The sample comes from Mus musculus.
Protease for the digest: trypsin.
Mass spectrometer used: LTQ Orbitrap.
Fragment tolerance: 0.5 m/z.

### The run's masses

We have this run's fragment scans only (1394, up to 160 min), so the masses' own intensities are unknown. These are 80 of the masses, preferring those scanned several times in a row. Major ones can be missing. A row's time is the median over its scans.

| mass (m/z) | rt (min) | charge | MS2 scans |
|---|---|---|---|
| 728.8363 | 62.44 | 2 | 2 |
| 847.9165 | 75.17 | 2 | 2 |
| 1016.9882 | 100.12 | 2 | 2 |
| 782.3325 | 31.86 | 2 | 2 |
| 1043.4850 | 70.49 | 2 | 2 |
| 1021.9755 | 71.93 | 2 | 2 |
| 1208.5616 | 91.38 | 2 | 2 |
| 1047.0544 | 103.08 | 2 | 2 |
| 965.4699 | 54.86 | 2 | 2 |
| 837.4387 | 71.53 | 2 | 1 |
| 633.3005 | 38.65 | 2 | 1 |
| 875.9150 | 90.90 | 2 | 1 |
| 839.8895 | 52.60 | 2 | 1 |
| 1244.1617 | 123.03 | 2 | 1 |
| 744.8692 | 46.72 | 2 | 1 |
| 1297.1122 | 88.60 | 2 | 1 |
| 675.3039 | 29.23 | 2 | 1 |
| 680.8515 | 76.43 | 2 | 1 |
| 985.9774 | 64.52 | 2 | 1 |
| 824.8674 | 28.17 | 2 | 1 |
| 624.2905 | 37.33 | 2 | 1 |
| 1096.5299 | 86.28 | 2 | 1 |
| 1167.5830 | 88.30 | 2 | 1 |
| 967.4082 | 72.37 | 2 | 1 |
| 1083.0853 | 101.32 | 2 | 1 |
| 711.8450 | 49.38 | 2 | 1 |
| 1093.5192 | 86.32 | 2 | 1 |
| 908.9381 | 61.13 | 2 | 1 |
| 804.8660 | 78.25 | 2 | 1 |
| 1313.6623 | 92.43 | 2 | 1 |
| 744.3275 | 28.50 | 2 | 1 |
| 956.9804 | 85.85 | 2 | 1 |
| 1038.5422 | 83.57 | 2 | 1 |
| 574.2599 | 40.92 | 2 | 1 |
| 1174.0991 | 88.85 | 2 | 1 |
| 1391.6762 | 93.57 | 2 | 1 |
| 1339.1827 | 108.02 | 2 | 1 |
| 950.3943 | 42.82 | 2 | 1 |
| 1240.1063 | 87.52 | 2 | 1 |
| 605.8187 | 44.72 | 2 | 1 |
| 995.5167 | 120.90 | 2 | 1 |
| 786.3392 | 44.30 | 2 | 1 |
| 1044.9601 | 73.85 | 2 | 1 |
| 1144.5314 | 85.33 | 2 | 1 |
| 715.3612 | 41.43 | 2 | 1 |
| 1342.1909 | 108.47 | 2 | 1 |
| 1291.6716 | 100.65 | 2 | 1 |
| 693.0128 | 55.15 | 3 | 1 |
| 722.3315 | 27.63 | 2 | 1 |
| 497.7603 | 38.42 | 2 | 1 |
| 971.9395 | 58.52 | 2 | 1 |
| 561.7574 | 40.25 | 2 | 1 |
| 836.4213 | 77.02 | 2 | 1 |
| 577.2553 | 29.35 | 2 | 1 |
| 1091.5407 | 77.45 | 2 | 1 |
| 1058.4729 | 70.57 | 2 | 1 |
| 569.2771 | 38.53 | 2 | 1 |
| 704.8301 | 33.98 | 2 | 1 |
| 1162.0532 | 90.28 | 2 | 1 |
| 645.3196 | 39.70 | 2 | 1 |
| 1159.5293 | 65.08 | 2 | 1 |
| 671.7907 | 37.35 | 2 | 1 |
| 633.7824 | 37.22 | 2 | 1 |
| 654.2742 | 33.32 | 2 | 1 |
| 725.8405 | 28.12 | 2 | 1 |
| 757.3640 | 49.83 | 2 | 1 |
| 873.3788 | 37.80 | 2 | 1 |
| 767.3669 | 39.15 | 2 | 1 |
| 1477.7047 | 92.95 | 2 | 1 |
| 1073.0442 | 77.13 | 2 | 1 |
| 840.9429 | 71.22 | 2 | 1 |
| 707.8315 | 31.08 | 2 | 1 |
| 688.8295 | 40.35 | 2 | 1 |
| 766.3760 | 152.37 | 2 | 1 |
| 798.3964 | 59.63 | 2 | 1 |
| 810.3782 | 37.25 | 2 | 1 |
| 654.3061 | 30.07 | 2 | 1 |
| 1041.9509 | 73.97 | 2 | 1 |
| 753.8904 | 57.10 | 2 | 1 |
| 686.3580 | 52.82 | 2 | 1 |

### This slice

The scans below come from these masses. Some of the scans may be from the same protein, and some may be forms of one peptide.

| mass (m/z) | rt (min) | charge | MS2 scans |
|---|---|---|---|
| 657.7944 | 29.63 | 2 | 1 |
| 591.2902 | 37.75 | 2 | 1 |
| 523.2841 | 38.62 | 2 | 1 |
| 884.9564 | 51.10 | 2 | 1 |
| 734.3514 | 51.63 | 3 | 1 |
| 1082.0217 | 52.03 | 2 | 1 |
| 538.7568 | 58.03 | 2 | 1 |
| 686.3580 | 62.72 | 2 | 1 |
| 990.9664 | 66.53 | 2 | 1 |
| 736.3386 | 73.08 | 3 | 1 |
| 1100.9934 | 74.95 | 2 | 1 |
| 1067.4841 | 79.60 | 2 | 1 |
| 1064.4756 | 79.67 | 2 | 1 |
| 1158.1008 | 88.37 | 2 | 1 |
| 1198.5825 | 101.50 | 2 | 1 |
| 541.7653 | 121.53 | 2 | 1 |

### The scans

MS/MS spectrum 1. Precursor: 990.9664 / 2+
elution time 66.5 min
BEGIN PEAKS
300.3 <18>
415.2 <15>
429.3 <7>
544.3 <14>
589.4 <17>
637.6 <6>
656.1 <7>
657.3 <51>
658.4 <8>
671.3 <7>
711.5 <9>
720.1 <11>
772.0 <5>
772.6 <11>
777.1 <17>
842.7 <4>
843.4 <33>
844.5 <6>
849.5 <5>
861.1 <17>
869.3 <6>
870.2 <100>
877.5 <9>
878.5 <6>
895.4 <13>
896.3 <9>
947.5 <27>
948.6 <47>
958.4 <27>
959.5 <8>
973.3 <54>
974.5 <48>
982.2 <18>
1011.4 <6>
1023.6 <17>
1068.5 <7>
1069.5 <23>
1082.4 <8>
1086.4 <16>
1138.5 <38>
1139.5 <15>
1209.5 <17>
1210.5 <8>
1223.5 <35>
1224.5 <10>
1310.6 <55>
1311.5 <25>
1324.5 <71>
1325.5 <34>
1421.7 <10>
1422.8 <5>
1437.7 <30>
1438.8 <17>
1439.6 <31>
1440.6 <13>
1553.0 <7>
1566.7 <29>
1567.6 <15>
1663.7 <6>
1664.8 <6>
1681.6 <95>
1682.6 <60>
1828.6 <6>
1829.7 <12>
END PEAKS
Fragment matches: 300.3 (y2) | 415.2 (y3) | 429.3 (b3) | 544.3 (y4) | 656.1 (y11^2) | 657.3 (y5) | 658.4 (y5+i) | 671.3 (b5) | 711.5 (y12-H2O^2) | 777.1 (y13^2) | 843.4 (y7) | 844.5 (y7+i) | 870.2 (y14^2) | 895.4 (b7) | 896.3 (b7+i) | 958.4 (y8) | 959.5 (y8+i) | 982.2 (precursor-H2O^2) | 1023.6 (b8) | 1068.5 (y9-H2O) | 1069.5 (y9-NH3) | 1086.4 (y9) | 1138.5 (b9) | 1139.5 (b9+i) | 1209.5 (b10) | 1210.5 (b10+i) | 1223.5 (y10) | 1224.5 (y10+i) | 1310.6 (y11) | 1311.5 (y11+i) | 1324.5 (b11) | 1325.5 (b11+i) | 1437.7 (b12) | 1438.8 (b12+i) | 1439.6 (y12) | 1440.6 (y12+i) | 1566.7 (b13) | 1567.6 (b13+i) | 1663.7 (b14-H2O) | 1681.6 (b14) | 1682.6 (b14+i)
Best match: IEWLESHQDADIEDFK[Label:13C(6)]
Est. probability: 99%
From: Endoplasmic reticulum chaperone BiP (Hspa5, P20029)

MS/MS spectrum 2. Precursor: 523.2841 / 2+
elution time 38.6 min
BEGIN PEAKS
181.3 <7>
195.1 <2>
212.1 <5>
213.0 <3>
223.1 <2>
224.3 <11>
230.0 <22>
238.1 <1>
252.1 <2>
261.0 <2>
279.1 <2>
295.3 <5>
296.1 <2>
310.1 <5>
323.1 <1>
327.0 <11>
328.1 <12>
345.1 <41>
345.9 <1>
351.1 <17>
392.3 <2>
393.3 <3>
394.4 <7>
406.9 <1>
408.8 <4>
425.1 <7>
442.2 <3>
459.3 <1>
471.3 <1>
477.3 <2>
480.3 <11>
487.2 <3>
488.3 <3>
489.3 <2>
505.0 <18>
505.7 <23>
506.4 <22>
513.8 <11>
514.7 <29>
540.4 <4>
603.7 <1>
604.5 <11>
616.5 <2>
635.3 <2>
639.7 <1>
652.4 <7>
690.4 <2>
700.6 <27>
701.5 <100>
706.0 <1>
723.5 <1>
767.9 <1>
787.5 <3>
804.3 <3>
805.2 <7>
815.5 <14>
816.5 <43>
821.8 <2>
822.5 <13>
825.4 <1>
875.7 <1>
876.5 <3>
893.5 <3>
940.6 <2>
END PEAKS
Fragment matches: 212.1 (b2-H2O) | 224.3 (y2) | 230.0 (b2) | 327.0 (b3-H2O) | 328.1 (b3-NH3) | 345.1 (b3) | 351.1 (y7^2) | 394.4 (y4) | 408.8 (y8^2) | 425.1 (b4-NH3) | 442.2 (b4) | 514.7 (precursor-H2O^2) | 604.5 (y6) | 652.4 (b6) | 701.5 (y7) | 816.5 (y8) | 822.5 (b8) | 876.5 (b9-NH3) | 893.5 (b9)
Best match: DNDPPIAVAK[Label:13C(6)]
Est. probability: 99%
From: Protein disulfide-isomerase A4 (Pdia4, P08003)

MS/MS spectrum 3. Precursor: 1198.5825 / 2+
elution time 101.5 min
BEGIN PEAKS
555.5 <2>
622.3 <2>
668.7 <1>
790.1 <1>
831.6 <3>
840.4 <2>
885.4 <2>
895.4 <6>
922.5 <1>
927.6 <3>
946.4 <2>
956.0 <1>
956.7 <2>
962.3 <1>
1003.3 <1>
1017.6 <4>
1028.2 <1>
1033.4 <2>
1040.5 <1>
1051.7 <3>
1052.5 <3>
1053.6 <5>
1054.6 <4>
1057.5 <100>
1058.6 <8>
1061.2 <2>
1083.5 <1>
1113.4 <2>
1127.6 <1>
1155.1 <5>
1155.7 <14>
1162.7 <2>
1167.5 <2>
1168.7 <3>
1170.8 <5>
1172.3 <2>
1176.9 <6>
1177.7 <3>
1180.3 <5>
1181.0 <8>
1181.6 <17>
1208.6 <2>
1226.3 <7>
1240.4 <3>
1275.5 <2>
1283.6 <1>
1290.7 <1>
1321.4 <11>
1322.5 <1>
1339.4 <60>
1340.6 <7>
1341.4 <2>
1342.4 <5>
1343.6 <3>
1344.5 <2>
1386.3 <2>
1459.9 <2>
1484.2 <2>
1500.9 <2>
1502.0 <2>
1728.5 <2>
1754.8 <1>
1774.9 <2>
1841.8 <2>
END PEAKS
Fragment matches: 555.5 (y4) | 831.6 (y6) | 1057.5 (y8) | 1058.6 (y8+i) | 1170.8 (y9) | 1226.3 (b10) | 1321.4 (b11-H2O) | 1322.5 (b11-H2O+i) | 1339.4 (b11) | 1340.6 (b11+i) | 1841.8 (b15)
Best match: VFIM[Oxidation]DSC[Carbamidomethyl]DELIPEYLNFIR[Label:13C(6)]
Est. probability: 90%
From: Heat shock protein HSP 90-beta (Hsp90ab1, P11499)

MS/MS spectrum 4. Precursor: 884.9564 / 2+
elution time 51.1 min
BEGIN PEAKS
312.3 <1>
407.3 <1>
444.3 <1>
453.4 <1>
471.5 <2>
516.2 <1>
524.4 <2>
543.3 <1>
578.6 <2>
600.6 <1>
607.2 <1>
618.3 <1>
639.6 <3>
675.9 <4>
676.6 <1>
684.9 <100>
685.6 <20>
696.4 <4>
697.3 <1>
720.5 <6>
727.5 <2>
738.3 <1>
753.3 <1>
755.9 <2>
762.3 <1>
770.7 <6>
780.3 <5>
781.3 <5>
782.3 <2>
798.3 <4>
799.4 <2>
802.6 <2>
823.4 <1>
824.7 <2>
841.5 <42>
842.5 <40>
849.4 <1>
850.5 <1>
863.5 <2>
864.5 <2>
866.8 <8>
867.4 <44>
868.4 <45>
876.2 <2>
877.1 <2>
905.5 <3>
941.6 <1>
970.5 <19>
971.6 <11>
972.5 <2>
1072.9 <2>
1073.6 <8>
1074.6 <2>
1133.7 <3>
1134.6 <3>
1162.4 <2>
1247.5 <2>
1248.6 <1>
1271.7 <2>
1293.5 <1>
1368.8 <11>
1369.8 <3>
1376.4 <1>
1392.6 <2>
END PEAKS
Fragment matches: 675.9 (y13-H2O^2) | 684.9 (y13^2) | 696.4 (b7) | 697.3 (b7+i) | 720.5 (y14^2) | 755.9 (y15^2) | 905.5 (y8) | 1073.6 (y10) | 1074.6 (y10+i) | 1271.7 (y12) | 1368.8 (y13) | 1369.8 (y13+i)
Best match: EEAAPPTPAPDDLAQLK[Label:13C(6)]
Est. probability: 80%
From: Protein LYRIC (Mtdh, Q80WJ7), if the peptide is right

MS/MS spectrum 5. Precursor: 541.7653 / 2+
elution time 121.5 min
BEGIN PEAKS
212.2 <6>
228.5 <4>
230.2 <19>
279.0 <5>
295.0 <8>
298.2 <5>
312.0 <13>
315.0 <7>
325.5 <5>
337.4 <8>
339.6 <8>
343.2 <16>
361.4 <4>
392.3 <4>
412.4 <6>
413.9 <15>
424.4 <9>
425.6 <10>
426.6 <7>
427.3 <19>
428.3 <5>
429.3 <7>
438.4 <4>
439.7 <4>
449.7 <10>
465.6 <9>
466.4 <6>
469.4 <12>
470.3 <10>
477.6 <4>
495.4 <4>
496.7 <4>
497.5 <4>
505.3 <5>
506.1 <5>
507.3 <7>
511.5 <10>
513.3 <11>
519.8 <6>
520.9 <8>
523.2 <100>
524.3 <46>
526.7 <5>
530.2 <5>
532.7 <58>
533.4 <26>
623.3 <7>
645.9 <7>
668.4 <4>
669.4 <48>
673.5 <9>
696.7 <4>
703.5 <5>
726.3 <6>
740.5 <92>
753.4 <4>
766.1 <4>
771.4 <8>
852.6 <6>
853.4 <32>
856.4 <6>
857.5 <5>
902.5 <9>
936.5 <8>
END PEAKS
Fragment matches: 212.2 (b2-H2O) | 230.2 (b2) | 312.0 (y2) | 343.2 (b3) | 425.6 (y3) | 427.3 (y7^2) | 532.7 (precursor-H2O^2) | 669.4 (y5) | 740.5 (y6) | 753.4 (b7-H2O) | 771.4 (b7) | 853.4 (y7) | 902.5 (b8)
Best match: DNLAEDIMR[Label:13C(6)]
Est. probability: 99%
From: Vimentin (Vim, P20152)

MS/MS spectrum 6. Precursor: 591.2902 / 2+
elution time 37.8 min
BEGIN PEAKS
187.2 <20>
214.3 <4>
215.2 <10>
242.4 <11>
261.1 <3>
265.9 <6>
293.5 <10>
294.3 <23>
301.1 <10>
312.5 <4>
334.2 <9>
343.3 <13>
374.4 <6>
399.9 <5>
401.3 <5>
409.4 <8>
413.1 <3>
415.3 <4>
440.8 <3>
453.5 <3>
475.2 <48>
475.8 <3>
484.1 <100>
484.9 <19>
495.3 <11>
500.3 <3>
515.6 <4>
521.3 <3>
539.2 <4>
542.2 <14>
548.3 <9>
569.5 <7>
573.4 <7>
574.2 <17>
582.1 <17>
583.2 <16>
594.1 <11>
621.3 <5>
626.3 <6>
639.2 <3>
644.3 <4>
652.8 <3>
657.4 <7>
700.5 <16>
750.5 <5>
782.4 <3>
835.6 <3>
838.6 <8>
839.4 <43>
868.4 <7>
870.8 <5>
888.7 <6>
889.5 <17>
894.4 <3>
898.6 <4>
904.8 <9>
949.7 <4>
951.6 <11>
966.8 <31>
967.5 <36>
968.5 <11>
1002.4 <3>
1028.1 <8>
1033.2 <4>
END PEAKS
Fragment matches: 187.2 (a2) | 215.2 (b2) | 294.3 (y2) | 334.2 (y5^2) | 343.3 (b3) | 409.4 (y3) | 484.1 (y8^2) | 521.3 (y4-NH3) | 626.3 (b6-H2O) | 644.3 (b6) | 782.4 (y6) | 839.4 (y7) | 967.5 (y8) | 968.5 (y8+i)
Best match: TIQGDEEDLR[Label:13C(6)]
Est. probability: 99%
From: Alpha-soluble NSF attachment protein (Napa, Q9DB05)

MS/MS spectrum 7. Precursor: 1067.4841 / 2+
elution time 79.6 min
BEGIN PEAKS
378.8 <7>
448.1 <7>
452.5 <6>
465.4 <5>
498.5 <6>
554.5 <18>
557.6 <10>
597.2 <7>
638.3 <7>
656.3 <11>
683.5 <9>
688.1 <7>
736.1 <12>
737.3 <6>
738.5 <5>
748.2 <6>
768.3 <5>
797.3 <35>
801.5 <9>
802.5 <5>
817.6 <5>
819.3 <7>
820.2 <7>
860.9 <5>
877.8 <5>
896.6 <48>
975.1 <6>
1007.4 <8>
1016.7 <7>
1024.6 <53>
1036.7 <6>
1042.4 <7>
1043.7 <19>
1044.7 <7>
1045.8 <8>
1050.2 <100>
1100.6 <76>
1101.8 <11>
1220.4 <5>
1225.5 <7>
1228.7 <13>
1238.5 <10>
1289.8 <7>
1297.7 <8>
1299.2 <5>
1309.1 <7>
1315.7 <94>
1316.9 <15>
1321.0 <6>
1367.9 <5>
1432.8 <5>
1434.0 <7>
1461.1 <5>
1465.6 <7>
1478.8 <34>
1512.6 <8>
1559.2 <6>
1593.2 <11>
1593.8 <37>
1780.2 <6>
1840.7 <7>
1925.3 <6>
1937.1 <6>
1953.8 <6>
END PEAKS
Fragment matches: 554.5 (y4) | 638.3 (b6-H2O) | 656.3 (b6) | 683.5 (y5) | 797.3 (y6 or y13^2) | 801.5 (b7-H2O) | 802.5 (b7-H2O+i) | 819.3 (b7) | 896.6 (y7) | 1043.7 (y8) | 1044.7 (y8+i) | 1100.6 (y9) | 1101.8 (y9+i) | 1228.7 (y10) | 1238.5 (b11) | 1297.7 (y11-H2O) | 1315.7 (y11) | 1478.8 (y12) | 1593.8 (y13) | 1840.7 (b16) | 1953.8 (b17)
Best match: APDAWDYSQGFVNEEMIR[Label:13C(6)]
Est. probability: 99%
From: NADH-cytochrome b5 reductase 3 (Cyb5r3, Q9DCN2)

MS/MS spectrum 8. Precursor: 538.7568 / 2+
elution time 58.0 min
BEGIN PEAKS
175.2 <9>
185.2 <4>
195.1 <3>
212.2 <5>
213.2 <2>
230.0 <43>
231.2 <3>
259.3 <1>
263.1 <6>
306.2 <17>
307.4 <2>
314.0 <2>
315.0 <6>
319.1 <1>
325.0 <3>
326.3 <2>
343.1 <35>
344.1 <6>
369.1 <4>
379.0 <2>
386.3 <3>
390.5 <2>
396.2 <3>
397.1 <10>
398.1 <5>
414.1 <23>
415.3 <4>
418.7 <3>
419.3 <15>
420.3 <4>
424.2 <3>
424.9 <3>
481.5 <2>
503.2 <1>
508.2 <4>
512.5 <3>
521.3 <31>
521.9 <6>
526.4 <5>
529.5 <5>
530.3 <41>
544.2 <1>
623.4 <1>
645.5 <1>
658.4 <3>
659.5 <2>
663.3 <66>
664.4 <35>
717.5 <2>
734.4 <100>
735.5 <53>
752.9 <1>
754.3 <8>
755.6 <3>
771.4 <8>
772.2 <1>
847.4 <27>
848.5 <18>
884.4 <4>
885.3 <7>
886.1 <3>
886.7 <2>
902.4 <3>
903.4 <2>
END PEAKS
Relative to scan 5, this peptide measures about 6.02 Da lighter. The peaks in common include that scan's b2, b3, b7 and b8. Moved by the same mass: that scan's y2 to 306.2, y3 to 419.3, y5 to 663.3, y6 to 734.4, y7 to 847.4.
Fragment matches: 175.2 (y1) | 212.2 (b2-H2O) | 230.0 (b2) | 306.2 (y2) | 343.1 (b3) | 396.2 (b4-H2O) | 397.1 (b4-NH3) | 414.1 (b4) | 419.3 (y3) | 420.3 (y3+i) | 526.4 (b5-NH3) | 658.4 (b6) | 663.3 (y5) | 664.4 (y5+i) | 734.4 (y6) | 735.5 (y6+i) | 754.3 (b7-NH3) | 771.4 (b7) | 847.4 (y7) | 848.5 (y7+i) | 884.4 (b8-H2O) | 885.3 (b8-NH3) | 902.4 (b8)
Best match: DNLAEDIMR
Est. probability: 99%
From: Vimentin (Vim, P20152)

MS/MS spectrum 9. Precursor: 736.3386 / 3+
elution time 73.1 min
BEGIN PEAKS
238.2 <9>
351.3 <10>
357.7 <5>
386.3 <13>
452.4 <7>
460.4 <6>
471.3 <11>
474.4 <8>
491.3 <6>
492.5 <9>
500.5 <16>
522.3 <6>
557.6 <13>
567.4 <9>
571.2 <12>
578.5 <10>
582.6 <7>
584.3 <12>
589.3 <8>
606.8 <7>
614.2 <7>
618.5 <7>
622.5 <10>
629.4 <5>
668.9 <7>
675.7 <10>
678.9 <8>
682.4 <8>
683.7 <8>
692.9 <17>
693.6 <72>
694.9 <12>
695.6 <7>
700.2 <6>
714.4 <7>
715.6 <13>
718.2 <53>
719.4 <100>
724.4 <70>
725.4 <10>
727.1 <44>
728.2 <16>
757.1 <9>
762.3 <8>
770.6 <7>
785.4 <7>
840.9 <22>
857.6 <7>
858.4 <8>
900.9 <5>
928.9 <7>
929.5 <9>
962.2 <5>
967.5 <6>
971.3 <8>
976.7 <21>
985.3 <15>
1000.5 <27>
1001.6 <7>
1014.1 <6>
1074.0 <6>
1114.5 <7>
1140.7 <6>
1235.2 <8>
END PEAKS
Fragment matches: 238.2 (y2) | 351.3 (y3) | 452.4 (y4) | 522.3 (y9^2) | 557.6 (y10^2) | 567.4 (y5) | 582.6 (b10^2) | 618.5 (b11^2) | 622.5 (y11^2) | 675.7 (b12^2) | 678.9 (y12^2) | 695.6 (y6) | 714.4 (y13^2) | 757.1 (b13^2) | 762.3 (b6-H2O) | 858.4 (y7) | 928.9 (b16^2) | 976.7 (b17-H2O^2) | 985.3 (b17^2) | 1014.1 (b18^2) | 1114.5 (y10)
Best match: EMEENFALEAANYQDTIGR[Label:13C(6)]
Est. probability: 90%
From: Vimentin (Vim, P20152)

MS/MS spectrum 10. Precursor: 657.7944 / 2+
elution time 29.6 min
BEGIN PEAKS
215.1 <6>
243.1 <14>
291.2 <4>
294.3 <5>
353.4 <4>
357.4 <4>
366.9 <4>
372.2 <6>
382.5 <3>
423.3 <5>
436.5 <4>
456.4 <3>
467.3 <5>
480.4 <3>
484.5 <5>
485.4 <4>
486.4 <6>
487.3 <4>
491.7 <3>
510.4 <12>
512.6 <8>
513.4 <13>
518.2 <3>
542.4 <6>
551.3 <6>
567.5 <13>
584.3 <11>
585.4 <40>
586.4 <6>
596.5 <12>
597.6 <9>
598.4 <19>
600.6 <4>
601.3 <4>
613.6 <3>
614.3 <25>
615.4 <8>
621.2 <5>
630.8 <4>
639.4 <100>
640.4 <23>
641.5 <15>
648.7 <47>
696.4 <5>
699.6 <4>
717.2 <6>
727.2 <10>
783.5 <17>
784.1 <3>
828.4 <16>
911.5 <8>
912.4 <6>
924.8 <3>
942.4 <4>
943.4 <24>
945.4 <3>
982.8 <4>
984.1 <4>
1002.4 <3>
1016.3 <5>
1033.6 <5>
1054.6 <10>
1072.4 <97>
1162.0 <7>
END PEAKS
Fragment matches: 215.1 (a2) | 243.1 (b2) | 372.2 (b3) | 598.4 (y5) | 601.3 (y10^2) | 648.7 (precursor-H2O^2) | 717.2 (b6) | 727.2 (y6) | 828.4 (y7) | 943.4 (y8) | 945.4 (b8-NH3) | 1016.3 (b9-NH3) | 1033.6 (b9) | 1072.4 (y9)
Best match: IEEDTENMAEK[Label:13C(6)]
Est. probability: 99%
From: Vacuolar protein sorting-associated protein 37B (Vps37b, Q8R0J7)

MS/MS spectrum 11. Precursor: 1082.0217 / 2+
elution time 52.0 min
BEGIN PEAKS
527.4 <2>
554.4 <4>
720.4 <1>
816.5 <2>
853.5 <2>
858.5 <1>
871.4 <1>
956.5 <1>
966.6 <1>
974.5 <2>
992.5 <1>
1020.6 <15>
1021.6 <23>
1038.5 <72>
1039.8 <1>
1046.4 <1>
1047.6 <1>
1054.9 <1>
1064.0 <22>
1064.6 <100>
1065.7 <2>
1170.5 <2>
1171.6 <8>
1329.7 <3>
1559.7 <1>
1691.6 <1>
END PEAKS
Fragment matches: 858.5 (y8) | 974.5 (b11-H2O) | 992.5 (b11) | 1171.6 (y11) | 1329.7 (y13)
Best match: AASADSTTEGTPTDGFTVLSTK[Label:13C(6)]
Est. probability: 60%
From: Core histone macro-H2A.1 (Macroh2a1, Q9QZQ8), if the peptide is right

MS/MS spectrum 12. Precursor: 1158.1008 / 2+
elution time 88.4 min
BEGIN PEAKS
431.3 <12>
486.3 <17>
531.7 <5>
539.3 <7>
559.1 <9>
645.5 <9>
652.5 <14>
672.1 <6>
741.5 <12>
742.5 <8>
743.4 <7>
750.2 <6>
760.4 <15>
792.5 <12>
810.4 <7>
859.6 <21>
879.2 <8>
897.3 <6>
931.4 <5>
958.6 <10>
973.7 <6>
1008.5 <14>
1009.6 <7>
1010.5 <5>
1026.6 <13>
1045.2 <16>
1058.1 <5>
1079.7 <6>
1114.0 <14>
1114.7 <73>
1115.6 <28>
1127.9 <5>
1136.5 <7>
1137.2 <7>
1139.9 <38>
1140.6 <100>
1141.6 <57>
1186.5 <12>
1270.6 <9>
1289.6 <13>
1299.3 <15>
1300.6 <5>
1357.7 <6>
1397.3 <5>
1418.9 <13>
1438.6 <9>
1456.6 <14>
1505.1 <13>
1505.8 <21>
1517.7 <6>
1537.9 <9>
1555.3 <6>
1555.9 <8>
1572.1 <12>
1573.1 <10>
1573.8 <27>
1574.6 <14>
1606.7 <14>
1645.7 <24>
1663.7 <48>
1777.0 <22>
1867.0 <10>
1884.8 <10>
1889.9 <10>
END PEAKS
Fragment matches: 431.3 (y3) | 539.3 (b5) | 645.5 (y5 or y11^2) | 652.5 (b6) | 760.4 (y6) | 792.5 (b8-H2O) | 810.4 (b8) | 859.6 (y7) | 958.6 (y8) | 1008.5 (b10-H2O) | 1026.6 (b10) | 1045.2 (y19^2) | 1270.6 (b12) | 1289.6 (y11) | 1357.7 (b13) | 1418.9 (y12) | 1456.6 (b14) | 1505.8 (y13) | 1537.9 (b15-H2O) | 1555.9 (b15) | 1606.7 (y14) | 1663.7 (y15) | 1777.0 (y16) | 1867.0 (b18-H2O) | 1884.8 (b18) | 1889.9 (y17)
Best match: LLAQLLGTSEEDSVVDTIYDK[Label:13C(6)]
Est. probability: 99%
From: MYG1 exonuclease (Myg1, Q9JK81)

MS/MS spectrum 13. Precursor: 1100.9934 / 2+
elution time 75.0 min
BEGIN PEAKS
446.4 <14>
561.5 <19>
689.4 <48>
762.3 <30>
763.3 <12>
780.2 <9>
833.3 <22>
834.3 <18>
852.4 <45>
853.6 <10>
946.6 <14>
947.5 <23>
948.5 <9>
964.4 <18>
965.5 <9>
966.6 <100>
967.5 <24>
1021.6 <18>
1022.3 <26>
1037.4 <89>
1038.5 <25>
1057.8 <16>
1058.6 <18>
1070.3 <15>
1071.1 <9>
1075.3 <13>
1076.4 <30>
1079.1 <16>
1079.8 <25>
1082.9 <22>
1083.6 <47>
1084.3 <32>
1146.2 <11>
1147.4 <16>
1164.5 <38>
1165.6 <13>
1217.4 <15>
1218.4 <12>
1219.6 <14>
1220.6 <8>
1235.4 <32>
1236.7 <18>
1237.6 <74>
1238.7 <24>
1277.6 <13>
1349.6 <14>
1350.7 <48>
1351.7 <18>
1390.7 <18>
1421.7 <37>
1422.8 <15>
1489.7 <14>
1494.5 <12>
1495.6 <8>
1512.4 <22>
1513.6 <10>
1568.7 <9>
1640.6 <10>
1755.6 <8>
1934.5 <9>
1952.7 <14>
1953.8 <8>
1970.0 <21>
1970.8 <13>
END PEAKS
Compared with scan 9, the neutral mass is about 6.02 Da lighter. Moved by the same mass: scan 9's y4 to 446.4, y5 to 561.5, y6 to 689.4, y7 to 852.4.
Fragment matches: 446.4 (y4) | 561.5 (y5) | 689.4 (y6) | 762.3 (b6-H2O) | 780.2 (b6) | 833.3 (b7-H2O) | 852.4 (y7) | 853.6 (y7+i) | 946.6 (b8-H2O) | 947.5 (b8-NH3) | 948.5 (b8-NH3+i) | 964.4 (b8) | 965.5 (b8+i) | 966.6 (y8) | 967.5 (y8+i) | 1037.4 (y9) | 1038.5 (y9+i) | 1076.4 (b9-NH3) | 1147.4 (b10-NH3) | 1164.5 (b10) | 1165.6 (b10+i) | 1219.6 (y11-H2O) | 1235.4 (b11) | 1237.6 (y11) | 1238.7 (y11+i) | 1349.6 (b12) | 1350.7 (y12) | 1351.7 (y12+i) | 1421.7 (y13) | 1422.8 (y13+i) | 1494.5 (b13-H2O) | 1568.7 (y14) | 1640.6 (b14) | 1755.6 (b15) | 1952.7 (b17-NH3) | 1953.8 (b17-NH3+i) | 1970.0 (b17)
Best match: EMEENFALEAANYQDTIGR
Est. probability: 99%
From: Vimentin (Vim, P20152)

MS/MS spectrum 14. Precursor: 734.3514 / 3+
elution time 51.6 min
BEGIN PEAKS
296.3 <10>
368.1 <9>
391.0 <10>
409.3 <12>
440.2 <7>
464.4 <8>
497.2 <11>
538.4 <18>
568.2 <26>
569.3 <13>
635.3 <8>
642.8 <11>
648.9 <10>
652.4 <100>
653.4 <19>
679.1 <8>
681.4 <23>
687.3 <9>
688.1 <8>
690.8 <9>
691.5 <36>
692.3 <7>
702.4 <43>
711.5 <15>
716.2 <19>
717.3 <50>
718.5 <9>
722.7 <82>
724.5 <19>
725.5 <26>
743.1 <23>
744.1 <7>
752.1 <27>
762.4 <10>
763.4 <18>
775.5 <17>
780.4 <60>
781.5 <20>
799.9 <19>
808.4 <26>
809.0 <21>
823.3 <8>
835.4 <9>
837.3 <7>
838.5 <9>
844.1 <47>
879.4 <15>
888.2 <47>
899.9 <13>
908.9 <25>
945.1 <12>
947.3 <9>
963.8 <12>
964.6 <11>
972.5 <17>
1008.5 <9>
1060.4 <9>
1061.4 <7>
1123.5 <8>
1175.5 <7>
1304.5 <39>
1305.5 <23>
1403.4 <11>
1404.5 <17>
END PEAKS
Fragment matches: 296.3 (y2) | 368.1 (b3-H2O) | 391.0 (y6^2) | 409.3 (y3) | 440.2 (y7^2) | 497.2 (b4-H2O) | 538.4 (y4) | 635.3 (y5-NH3) | 648.9 (y16^3) | 652.4 (y5) | 653.4 (y5+i) | 681.4 (b6-H2O) | 691.5 (y17^3) | 702.4 (b12-H2O^2) | 711.5 (b12^2) | 752.1 (y12^2) | 762.4 (y6-H2O) | 763.4 (y6-NH3) | 775.5 (b13^2) | 780.4 (y6) | 781.5 (y6+i) | 808.4 (y13^2) | 844.1 (y14^2) | 879.4 (y7) | 888.2 (b15-H2O^2) | 908.9 (y15^2) | 972.5 (y16^2) | 1008.5 (y8) | 1123.5 (y9) | 1175.5 (b10-H2O)
Best match: EQQEAIEHIDEVQNEIDR[Label:13C(6)]
Est. probability: 99%
From: Protein SET (Set, Q9EQU5)

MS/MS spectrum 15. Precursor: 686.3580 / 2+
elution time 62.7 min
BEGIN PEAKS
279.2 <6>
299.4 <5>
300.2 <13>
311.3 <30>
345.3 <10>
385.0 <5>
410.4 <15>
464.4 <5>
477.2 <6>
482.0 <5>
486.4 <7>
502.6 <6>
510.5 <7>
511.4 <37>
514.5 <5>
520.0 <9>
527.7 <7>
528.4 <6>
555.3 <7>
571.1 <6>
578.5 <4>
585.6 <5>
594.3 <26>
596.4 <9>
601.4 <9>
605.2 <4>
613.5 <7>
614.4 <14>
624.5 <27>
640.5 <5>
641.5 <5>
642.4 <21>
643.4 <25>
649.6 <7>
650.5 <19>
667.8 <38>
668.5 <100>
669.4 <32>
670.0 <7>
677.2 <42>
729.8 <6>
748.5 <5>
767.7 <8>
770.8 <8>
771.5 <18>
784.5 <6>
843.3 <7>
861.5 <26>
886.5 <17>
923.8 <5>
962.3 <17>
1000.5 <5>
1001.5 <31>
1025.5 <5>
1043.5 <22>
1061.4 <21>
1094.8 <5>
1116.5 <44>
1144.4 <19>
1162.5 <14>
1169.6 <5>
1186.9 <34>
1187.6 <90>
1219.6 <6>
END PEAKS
Fragment matches: 311.3 (y3) | 410.4 (y4) | 486.4 (b5) | 511.4 (y5) | 594.3 (y11^2) | 601.4 (b6) | 624.5 (y6) | 677.2 (precursor-H2O^2) | 748.5 (b7) | 771.5 (y7) | 843.3 (b8-H2O) | 861.5 (b8) | 886.5 (y8) | 962.3 (b9) | 1001.5 (y9) | 1043.5 (b10-H2O) | 1061.4 (b10) | 1116.5 (y10) | 1144.4 (b11-H2O) | 1162.5 (b11) | 1169.6 (y11-H2O) | 1187.6 (y11) | 1219.6 (b12)
Best match: ALADDDFLTVTGK[Label:13C(6)]
Est. probability: 99%
From: DNA replication licensing factor MCM4 (Mcm4, P49717)

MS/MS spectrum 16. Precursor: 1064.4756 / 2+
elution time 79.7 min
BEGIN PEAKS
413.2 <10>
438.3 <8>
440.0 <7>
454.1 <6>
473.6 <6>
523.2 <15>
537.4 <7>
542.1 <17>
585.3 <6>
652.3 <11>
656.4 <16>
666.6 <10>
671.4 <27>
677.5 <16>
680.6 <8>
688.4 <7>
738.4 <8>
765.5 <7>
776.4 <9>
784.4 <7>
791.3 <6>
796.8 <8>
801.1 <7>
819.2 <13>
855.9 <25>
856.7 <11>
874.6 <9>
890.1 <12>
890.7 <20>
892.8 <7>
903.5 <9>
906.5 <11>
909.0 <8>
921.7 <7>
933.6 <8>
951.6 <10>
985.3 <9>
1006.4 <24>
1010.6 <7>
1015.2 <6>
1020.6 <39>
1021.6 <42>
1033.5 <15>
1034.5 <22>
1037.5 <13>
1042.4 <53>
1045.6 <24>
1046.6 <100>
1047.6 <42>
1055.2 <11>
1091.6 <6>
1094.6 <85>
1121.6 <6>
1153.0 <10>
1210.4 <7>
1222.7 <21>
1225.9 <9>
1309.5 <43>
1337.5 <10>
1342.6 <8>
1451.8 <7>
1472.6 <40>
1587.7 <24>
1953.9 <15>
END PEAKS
Against scan 7, this peptide measures about 6.02 Da lighter. Shared peaks include scan 7's b6, b7 and b17. Shifted by that mass: that scan's y5 to 677.5, y7 to 890.7, y8 to 1037.5, y9 to 1094.6, y10 to 1222.7.
Fragment matches: 523.2 (b5-H2O) | 656.4 (b6) | 677.5 (y5) | 819.2 (b7) | 890.7 (y7) | 906.5 (b8) | 1006.4 (a9) | 1034.5 (b9) | 1037.5 (y8) | 1091.6 (b10) | 1094.6 (y9) | 1210.4 (a11) | 1222.7 (y10) | 1309.5 (y11) | 1337.5 (b12) | 1451.8 (b13) | 1472.6 (y12) | 1587.7 (y13) | 1953.9 (b17)
Best match: APDAWDYSQGFVNEEMIR
Est. probability: 99%
From: NADH-cytochrome b5 reductase 3 (Cyb5r3, Q9DCN2)

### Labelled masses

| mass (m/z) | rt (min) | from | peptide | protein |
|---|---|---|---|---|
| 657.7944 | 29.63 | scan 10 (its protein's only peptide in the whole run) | IEEDTENMAEK[Label:13C(6)] | Vps37b (rests on one peptide) |
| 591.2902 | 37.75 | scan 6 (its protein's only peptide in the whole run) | TIQGDEEDLR[Label:13C(6)] | Napa (rests on one peptide) |
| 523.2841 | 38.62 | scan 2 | DNDPPIAVAK[Label:13C(6)] | Pdia4 |
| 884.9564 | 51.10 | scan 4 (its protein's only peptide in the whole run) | EEAAPPTPAPDDLAQLK[Label:13C(6)] (uncertain) | Mtdh, if the peptide is right (rests on one peptide) |
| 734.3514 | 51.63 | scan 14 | EQQEAIEHIDEVQNEIDR[Label:13C(6)] | Set |
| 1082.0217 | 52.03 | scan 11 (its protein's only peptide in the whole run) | AASADSTTEGTPTDGFTVLSTK[Label:13C(6)] (uncertain) | Macroh2a1, if the peptide is right (rests on one peptide) |
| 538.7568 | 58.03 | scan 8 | DNLAEDIMR | Vim |
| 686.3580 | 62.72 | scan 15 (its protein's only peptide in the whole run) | ALADDDFLTVTGK[Label:13C(6)] | Mcm4 (rests on one peptide) |
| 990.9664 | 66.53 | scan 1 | IEWLESHQDADIEDFK[Label:13C(6)] | Hspa5 |
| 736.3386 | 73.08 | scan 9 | EMEENFALEAANYQDTIGR[Label:13C(6)] | Vim |
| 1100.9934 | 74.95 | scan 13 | EMEENFALEAANYQDTIGR | Vim |
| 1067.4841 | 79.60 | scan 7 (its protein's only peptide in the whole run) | APDAWDYSQGFVNEEMIR[Label:13C(6)] | Cyb5r3 (rests on one peptide) |
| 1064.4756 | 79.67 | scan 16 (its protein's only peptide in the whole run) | APDAWDYSQGFVNEEMIR | Cyb5r3 (rests on one peptide) |
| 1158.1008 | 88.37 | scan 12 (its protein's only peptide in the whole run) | LLAQLLGTSEEDSVVDTIYDK[Label:13C(6)] | Myg1 (rests on one peptide) |
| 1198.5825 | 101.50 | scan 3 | VFIM[Oxidation]DSC[Carbamidomethyl]DELIPEYLNFIR[Label:13C(6)] | Hsp90ab1 |
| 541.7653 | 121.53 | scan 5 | DNLAEDIMR[Label:13C(6)] | Vim |

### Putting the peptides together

- Scans 5, 8, 9 and 13: 2 peptides of Vimentin (Vim, P20152). These scans cover residues 176-184 and 346-364 of its 466 residues.